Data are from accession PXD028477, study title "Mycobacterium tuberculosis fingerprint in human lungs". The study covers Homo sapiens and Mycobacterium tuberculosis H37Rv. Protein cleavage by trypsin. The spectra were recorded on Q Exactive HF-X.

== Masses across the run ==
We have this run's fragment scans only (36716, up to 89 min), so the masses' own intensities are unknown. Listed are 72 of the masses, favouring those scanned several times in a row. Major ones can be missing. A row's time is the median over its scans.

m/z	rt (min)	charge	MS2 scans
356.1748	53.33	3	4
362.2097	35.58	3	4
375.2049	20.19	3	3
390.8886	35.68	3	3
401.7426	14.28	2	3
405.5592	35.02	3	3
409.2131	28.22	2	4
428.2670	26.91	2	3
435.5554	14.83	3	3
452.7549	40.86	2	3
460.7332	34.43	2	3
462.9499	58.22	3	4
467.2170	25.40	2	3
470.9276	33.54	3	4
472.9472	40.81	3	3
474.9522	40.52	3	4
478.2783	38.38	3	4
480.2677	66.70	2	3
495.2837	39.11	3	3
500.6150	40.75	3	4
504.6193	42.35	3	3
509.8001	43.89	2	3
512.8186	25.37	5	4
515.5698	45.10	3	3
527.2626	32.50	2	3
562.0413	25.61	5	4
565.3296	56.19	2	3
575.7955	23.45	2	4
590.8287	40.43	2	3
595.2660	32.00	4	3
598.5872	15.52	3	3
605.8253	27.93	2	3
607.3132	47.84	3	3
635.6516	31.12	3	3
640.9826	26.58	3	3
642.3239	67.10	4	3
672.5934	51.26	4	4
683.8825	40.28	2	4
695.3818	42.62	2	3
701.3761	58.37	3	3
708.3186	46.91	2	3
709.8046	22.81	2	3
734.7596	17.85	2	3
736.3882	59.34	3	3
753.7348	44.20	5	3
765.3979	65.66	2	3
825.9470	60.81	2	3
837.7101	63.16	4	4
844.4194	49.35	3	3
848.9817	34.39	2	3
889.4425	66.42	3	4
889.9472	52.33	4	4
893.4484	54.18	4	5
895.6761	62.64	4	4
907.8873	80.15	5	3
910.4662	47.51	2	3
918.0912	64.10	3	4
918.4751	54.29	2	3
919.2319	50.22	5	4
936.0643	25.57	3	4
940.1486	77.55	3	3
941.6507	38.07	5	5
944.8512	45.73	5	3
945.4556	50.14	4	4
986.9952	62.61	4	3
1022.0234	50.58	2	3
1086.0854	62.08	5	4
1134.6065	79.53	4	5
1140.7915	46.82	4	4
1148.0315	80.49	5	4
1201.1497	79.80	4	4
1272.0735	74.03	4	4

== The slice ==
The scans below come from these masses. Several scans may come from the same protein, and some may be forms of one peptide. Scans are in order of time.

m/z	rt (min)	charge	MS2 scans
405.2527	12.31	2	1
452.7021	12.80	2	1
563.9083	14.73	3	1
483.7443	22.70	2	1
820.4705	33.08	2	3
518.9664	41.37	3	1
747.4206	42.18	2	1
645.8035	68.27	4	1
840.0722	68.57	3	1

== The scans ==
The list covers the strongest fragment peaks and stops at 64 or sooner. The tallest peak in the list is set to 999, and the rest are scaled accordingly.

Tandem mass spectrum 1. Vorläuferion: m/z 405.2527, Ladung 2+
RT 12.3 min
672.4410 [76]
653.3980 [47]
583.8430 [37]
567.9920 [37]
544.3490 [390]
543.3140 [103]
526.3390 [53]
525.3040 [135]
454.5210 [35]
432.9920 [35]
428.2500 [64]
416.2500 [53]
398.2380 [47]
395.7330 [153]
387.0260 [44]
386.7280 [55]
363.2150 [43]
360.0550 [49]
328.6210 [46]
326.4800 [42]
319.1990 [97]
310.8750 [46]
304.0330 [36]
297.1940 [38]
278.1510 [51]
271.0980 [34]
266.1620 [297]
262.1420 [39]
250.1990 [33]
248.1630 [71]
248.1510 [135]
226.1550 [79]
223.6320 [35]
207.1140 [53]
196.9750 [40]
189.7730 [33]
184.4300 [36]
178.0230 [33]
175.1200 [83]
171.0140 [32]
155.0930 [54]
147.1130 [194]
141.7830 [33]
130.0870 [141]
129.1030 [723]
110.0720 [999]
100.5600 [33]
ID: HKPKATK (90%)
Annotation: imm H (110.07) | y1-H2O (129.10) | y1-NH3 (130.09) | y1 (147.11) | int. KP (226.16) | b2-H2O (248.15) | y2 (248.16) | b2 (266.16) | int. PKA (297.19) | y3 (319.20) | b3 (363.22) | int. PKAT (398.24) | y5-H2O (526.34) | y5 (544.35) | y6 (672.44)

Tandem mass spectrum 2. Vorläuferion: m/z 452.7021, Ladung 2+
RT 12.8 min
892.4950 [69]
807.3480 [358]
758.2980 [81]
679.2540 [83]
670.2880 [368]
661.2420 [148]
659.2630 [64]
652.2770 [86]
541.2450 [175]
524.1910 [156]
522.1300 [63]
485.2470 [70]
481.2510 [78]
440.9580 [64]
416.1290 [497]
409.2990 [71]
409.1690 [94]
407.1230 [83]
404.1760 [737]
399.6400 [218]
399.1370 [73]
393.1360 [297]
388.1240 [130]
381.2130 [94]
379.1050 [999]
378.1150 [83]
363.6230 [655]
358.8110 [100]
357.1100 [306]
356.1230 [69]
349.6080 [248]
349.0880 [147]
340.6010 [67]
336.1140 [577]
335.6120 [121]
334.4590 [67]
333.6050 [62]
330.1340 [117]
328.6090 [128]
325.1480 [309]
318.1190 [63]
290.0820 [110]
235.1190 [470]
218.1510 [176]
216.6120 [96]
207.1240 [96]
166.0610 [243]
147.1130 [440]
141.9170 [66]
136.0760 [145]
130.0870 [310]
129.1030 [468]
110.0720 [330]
ID: PHEC[+57.0215]YAK (99%)
Annotation: imm H (110.07) | y1-H2O (129.10) | y1-NH3 (130.09) | imm Y (136.08) | y1 (147.11) | a2 (207.12) | y2 (218.15) | b2 (235.12) | y3 (381.21) | y6++ (404.18) | b4 (524.19) | y4 (541.25) | y5-H2O (652.28) | y5 (670.29) | b6 (758.30) | y6 (807.35)

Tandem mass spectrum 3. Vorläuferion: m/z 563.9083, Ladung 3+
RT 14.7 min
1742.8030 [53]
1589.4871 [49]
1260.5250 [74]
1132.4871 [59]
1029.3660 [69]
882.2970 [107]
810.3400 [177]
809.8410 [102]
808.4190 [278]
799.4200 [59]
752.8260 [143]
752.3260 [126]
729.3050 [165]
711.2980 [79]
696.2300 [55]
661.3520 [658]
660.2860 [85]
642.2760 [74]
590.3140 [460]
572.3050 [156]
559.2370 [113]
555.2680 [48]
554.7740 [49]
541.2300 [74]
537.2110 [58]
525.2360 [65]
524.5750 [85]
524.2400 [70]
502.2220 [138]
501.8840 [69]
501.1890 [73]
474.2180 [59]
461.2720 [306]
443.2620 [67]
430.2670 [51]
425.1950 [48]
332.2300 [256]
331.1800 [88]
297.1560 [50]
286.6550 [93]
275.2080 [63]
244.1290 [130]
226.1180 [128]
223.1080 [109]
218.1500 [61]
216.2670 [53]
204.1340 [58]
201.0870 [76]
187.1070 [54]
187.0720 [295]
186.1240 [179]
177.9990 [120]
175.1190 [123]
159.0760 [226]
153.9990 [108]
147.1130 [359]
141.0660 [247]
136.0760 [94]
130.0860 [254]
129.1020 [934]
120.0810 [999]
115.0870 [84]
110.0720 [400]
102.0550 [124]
ID: ADDKETC[+119.0041]FAEEGKK (90%)
Annotation: imm E (102.06) | imm F (120.08) | y1-H2O (129.10) | y1-NH3 (130.09) | y1 (147.11) | a2 (159.08) | int. GK (186.12) | b2 (187.07) | int. AE (201.09) | int. DK (244.13) | y2 (275.21) | y5-H2O++ (286.66) | y6++ (331.18) | y3 (332.23) | y4-H2O (443.26) | y4 (461.27) | int. DKET (474.22) | y12+++ (501.88) | b5-H2O (541.23) | b5 (559.24) | y5-H2O (572.31) | y5 (590.31) | b6-H2O (642.28) | b6 (660.29) | y6 (661.35) | y12++ (752.33) | y12++ isotope (752.83) | y7 (808.42) | y13++ (809.84) | y13++ isotope (810.34) | b7 (882.30) | b8 (1029.37) | y10 (1260.53)

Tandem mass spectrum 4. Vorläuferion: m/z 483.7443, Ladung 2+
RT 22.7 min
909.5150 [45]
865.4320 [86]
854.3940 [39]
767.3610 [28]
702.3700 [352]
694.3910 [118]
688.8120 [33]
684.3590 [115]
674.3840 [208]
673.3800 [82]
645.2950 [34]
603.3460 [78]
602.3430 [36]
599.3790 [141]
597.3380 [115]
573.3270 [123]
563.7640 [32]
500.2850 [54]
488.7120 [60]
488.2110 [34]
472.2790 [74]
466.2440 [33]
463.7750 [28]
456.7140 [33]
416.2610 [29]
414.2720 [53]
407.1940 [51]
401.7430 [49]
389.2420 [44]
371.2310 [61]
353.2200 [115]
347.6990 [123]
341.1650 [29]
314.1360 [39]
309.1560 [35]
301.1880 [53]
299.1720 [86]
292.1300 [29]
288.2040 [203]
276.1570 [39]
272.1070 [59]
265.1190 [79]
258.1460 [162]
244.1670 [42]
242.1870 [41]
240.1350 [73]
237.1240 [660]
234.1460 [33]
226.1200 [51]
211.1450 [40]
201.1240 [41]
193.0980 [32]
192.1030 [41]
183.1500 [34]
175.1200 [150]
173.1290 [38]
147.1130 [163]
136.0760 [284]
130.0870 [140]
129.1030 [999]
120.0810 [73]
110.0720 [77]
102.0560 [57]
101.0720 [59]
ID: unknown

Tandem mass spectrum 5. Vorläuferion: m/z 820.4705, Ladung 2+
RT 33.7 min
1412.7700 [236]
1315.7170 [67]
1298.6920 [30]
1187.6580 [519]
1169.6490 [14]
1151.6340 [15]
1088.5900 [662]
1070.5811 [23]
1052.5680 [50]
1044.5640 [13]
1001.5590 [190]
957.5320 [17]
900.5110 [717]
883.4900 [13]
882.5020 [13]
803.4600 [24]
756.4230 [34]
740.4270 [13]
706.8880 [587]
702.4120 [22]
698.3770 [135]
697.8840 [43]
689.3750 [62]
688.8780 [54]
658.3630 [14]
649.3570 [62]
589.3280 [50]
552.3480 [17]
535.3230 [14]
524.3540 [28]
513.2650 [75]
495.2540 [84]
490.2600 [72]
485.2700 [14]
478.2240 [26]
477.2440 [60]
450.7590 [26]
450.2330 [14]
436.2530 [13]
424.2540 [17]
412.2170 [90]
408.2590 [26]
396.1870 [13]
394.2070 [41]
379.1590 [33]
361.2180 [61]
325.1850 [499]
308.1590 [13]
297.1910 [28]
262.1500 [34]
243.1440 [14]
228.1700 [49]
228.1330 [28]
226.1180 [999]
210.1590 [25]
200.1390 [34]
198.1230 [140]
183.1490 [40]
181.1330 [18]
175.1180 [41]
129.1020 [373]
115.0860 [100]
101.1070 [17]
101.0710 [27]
ID: KVPQVSTPTLVEVSR (99%)
Annotation: imm Q (101.07) | a1 (101.11) | y1 (175.12) | int. PQ-CO (198.12) | int. QV-CO (200.14) | b2-H2O (210.16) | int. PQ (226.12) | int. QV (228.13) | b2 (228.17) | y2 (262.15) | int. VPQ (325.19) | y3 (361.22) | int. PQVS (412.22) | int. VPQV (424.25) | b4-NH3 (436.25) | y8++ (450.76) | y4 (490.26) | int. PQVST (513.27) | a5 (524.35) | b5-NH3 (535.32) | b5 (552.35) | y5 (589.33) | y12-H2O++ (649.36) | y12++ (658.36) | y13-H2O++ (697.88) | y13-NH3++ (698.38) | y6 (702.41) | y13++ (706.89) | b7 (740.43) | y14++ (756.42) | y7 (803.46) | y8-H2O (882.50) | y8-NH3 (883.49) | y8 (900.51) | y9 (1001.56) | y10-H2O (1070.58) | y10 (1088.59) | y11-H2O (1169.65) | y11 (1187.66) | y12-NH3 (1298.69) | y12 (1315.72) | y13 (1412.77)

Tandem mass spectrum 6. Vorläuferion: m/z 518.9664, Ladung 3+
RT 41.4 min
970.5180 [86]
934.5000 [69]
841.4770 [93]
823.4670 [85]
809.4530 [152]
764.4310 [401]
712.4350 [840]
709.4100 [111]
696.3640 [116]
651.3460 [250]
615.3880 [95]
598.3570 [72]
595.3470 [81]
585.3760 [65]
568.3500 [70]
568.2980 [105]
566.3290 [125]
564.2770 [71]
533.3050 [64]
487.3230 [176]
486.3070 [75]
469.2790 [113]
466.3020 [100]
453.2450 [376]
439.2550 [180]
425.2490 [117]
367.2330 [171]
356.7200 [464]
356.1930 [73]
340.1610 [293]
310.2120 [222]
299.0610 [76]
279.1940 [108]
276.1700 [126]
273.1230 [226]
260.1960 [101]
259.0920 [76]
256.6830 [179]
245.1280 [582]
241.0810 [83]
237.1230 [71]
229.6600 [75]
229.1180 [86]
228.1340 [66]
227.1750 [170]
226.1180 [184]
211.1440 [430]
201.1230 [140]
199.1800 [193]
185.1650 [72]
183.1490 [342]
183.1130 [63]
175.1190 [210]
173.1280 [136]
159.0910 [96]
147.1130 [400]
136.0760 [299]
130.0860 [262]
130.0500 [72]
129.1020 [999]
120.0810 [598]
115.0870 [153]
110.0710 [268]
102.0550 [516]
ID: FKPLVEEPQNLIK (99%)
Annotation: imm E (102.06) | imm F (120.08) | y1-H2O (129.10) | y1-NH3 (130.09) | y1 (147.11) | y2 (260.20) | b2 (276.17) | int. PLV (310.21) | int. PQN (340.16) | b3-NH3 (356.19) | y6++ (356.72) | int. PLVE (439.26) | int. PQNL (453.25) | b4-NH3 (469.28) | b4 (486.31) | y4 (487.32) | int. PQNLI (566.33) | int. PLVEE (568.30) | b5-NH3 (568.35) | b5 (585.38) | y5-NH3 (598.36) | y5 (615.39) | y6 (712.44) | y7-H2O (823.47) | y7 (841.48) | y8 (970.52)

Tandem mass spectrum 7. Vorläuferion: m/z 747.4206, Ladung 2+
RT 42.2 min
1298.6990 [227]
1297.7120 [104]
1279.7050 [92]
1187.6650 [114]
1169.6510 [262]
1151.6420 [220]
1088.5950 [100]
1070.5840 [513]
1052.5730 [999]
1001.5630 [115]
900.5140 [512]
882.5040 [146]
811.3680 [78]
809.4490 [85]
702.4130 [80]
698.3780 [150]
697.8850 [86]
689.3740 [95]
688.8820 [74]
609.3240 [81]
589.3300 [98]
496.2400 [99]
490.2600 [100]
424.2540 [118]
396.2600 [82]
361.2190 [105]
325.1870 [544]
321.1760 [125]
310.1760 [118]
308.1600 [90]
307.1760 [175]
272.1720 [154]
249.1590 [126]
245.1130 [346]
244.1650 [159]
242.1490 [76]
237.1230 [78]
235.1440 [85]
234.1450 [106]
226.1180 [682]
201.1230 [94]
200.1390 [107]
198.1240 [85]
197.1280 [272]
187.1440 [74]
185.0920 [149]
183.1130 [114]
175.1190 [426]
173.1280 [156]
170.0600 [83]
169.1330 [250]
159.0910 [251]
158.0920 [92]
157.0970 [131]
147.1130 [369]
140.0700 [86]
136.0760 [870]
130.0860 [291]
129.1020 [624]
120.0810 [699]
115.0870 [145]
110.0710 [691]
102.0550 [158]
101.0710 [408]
Against scan 5, this peptide measures about 146.10 Da lighter. The peaks in common include scan 5's y1, y3, y4, y5, y6, y8 and y9.
ID: VPQVS[-18.0106]TPTLVEVSR (85%); alternatively none of these (15%)
Annotation: imm Q (101.07) | imm E (102.06) | y1-NH3 (158.09) | a2 (169.13) | y1 (175.12) | b2 (197.13) | b3-H2O (307.18) | b3-NH3 (308.16) | b3 (325.19) | y3 (361.22) | a4 (396.26) | b4 (424.25) | y4 (490.26) | y5 (589.33) | y13-H2O++ (688.88) | y13-NH3++ (689.37) | y13++ (697.89) | y6 (702.41) | y8-H2O (882.50) | y8 (900.51) | y9 (1001.56) | y10-H2O (1052.57) | y10 (1070.58) | y11-H2O (1151.64) | y11 (1169.65) | y12-H2O (1279.71) | y12 (1297.71)

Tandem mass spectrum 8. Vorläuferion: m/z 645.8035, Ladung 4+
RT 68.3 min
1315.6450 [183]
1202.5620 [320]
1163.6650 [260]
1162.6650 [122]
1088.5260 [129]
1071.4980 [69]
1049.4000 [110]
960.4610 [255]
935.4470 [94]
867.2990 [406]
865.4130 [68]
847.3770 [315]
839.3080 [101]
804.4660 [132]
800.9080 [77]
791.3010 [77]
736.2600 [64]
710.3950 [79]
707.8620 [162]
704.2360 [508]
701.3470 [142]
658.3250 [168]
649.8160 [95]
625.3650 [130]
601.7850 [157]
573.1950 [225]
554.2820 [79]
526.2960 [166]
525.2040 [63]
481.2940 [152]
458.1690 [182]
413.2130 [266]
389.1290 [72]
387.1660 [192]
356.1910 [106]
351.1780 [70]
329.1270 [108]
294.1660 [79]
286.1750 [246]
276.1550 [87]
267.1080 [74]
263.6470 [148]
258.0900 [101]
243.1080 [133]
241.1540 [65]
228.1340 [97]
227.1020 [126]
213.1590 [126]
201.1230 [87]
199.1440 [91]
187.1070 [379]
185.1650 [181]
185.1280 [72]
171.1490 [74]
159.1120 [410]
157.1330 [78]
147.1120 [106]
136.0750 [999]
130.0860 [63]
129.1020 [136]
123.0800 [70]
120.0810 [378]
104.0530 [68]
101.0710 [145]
ID: MPC[+57.0215]AEDYLSVVLNQLC[+119.0041]VLHEK (90%)
Annotation: imm Q (101.07) | imm M (104.05) | y1-H2O (129.10) | y1-NH3 (130.09) | imm Y (136.08) | y1 (147.11) | int. SV-CO (159.11) | int. VV-CO (171.15) | int. VL-CO (185.17) | int. SV (187.11) | int. VV (199.14) | int. LS (201.12) | int. VL (213.16) | int. LN (228.13) | int. NQ (243.11) | int. PC[+57.0215] (258.09) | int. HE (267.11) | y2 (276.16) | int. SVV (286.18) | int. PC[+57.0215]A (329.13) | int. LNQ (356.19) | b3 (389.13) | y3 (413.21) | int. PC[+57.0215]AE (458.17) | y4 (526.30) | int. PC[+57.0215]AED (573.20) | y9++ (601.79) | y5 (625.37) | y10-NH3++ (649.82) | y10++ (658.33) | b6 (704.24) | y11++ (707.86) | int. PC[+57.0215]AEDY (736.26) | y13++ (800.91) | a7 (839.31) | y6 (847.38) | b7 (867.30) | y7 (960.46) | b9-H2O (1049.40) | y8-NH3 (1071.50) | y8 (1088.53) | y9 (1202.56) | y10 (1315.65)

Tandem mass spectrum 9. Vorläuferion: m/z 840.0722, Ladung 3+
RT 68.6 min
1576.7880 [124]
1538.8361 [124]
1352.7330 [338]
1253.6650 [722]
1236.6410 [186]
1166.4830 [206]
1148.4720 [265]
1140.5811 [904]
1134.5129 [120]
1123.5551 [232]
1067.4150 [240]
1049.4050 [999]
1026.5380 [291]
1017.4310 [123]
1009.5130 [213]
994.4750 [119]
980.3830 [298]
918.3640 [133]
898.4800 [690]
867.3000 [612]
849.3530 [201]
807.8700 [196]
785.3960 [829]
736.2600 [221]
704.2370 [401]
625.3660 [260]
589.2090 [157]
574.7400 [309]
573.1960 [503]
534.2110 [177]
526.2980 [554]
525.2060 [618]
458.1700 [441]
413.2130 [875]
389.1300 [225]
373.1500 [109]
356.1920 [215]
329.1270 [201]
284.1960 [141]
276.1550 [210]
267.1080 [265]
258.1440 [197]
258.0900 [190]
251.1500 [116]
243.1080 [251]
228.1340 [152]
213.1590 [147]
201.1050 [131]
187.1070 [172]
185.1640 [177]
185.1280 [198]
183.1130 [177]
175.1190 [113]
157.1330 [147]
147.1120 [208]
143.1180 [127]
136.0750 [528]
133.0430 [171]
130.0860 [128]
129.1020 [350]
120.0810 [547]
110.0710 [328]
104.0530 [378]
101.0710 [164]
Against scan 8, this peptide measures about 61.99 Da lighter. Shared peaks include scan 8's b3, b6, b7, y1, y2, y3, y4 and y5. Moved by the same mass: that scan's y6 to 785.40, y7 to 898.48, y8 to 1026.54, y9 to 1140.58, y10 to 1253.67.
ID: MPC[+57.0215]AEDYLSVVLNQLC[+57.0215]VLHEK (80%); alternatively PMC[+57.0215]AEDYLSVVLNQLC[+57.0215]VLHEK (15%)
These differ by one swap of neighbours.
Annotation (first sequence): imm Q (101.07) | imm M (104.05) | imm H (110.07) | y1-H2O (129.10) | y1-NH3 (130.09) | imm C(cam) (133.04) | imm Y (136.08) | y1 (147.11) | int. VL-CO (185.16) | int. SV (187.11) | a2 (201.11) | int. VL (213.16) | int. LN (228.13) | int. NQ (243.11) | int. LH (251.15) | int. PC[+57.0215] (258.09) | y2-H2O (258.14) | int. HE (267.11) | y2 (276.16) | int. PC[+57.0215]A (329.13) | int. LNQ (356.19) | b3 (389.13) | y3 (413.21) | int. PC[+57.0215]AE (458.17) | y4 (526.30) | int. PC[+57.0215]AED (573.20) | b5 (589.21) | y5 (625.37) | b6 (704.24) | int. PC[+57.0215]AEDY (736.26) | y6 (785.40) | b7 (867.30) | y7 (898.48) | b8 (980.38) | y8-NH3 (1009.51) | y8 (1026.54) | b9-H2O (1049.41) | b9 (1067.42) | y9-NH3 (1123.56) | y9 (1140.58) | b10-H2O (1148.47) | b10 (1166.48) | y10-NH3 (1236.64) | y10 (1253.67) | y11 (1352.73) | y13 (1538.84)

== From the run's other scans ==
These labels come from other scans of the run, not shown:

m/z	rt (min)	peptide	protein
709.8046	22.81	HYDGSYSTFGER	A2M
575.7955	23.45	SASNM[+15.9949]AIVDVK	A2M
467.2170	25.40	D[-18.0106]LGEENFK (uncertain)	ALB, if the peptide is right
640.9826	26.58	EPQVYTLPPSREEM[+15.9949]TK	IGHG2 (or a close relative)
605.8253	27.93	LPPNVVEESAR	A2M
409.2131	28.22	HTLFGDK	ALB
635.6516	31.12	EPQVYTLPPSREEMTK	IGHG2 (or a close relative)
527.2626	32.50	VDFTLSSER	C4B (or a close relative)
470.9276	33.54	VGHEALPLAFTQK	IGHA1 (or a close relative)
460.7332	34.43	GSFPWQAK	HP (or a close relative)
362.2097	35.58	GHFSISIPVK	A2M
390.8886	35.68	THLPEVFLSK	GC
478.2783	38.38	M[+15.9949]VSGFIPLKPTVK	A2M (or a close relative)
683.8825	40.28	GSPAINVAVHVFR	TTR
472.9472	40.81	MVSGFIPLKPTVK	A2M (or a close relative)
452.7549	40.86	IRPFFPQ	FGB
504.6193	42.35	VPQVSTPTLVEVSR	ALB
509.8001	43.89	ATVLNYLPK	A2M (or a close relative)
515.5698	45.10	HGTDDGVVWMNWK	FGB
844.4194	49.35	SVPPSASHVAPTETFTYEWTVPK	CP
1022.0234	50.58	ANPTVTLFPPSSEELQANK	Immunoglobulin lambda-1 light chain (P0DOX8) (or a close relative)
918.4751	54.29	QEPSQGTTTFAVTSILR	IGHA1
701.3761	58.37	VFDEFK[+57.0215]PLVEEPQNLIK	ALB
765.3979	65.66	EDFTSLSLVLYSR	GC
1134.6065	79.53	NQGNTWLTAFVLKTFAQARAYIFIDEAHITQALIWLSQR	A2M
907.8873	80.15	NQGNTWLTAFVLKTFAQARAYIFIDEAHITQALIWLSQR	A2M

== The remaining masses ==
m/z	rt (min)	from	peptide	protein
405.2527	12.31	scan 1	HKPKATK	ALB
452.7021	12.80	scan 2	PHEC[+57.0215]YAK	ALB
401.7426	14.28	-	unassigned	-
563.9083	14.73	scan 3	ADDKETC[+119.0041]FAEEGKK	ALB
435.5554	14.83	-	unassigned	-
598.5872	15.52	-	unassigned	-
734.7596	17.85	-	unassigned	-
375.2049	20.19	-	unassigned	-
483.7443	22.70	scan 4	unassigned	-
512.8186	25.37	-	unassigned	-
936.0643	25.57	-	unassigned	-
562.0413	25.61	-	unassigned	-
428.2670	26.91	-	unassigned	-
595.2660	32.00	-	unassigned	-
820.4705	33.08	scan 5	KVPQVSTPTLVEVSR	ALB
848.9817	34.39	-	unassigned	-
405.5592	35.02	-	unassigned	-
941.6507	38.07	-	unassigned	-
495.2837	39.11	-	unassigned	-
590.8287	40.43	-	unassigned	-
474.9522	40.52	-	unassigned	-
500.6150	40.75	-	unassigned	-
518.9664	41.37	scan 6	FKPLVEEPQNLIK	ALB
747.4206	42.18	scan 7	VPQVS[-18.0106]TPTLVEVSR	ALB
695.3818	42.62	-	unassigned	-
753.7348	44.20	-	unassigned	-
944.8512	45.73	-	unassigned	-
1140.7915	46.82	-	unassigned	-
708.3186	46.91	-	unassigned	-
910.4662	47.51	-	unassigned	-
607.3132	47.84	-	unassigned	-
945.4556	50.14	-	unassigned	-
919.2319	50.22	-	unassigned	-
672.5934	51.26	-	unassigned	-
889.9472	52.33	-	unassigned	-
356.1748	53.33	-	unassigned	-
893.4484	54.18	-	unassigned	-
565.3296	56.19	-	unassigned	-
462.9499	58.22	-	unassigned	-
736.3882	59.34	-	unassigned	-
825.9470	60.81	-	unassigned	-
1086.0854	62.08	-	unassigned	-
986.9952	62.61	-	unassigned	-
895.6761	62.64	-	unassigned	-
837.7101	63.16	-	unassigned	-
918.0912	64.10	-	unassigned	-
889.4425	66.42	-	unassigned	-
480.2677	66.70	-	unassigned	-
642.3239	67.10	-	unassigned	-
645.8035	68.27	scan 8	MPC[+57.0215]AEDYLSVVLNQLC[+119.0041]VLHEK	ALB
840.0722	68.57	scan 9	MPC[+57.0215]AEDYLSVVLNQLC[+57.0215]VLHEK (uncertain)	ALB, if the peptide is right
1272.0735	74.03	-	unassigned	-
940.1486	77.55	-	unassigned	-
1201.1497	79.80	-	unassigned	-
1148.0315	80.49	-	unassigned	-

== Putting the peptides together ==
- Scans 1, 2, 3, 5, 6, 7 and 8: 7 peptides of Albumin (ALB, P02768). These scans cover residues 390-396, 401-413, 438-452, 470-490, 559-565 and 585-598 of its 609 residues. Scan 9 may belong here too.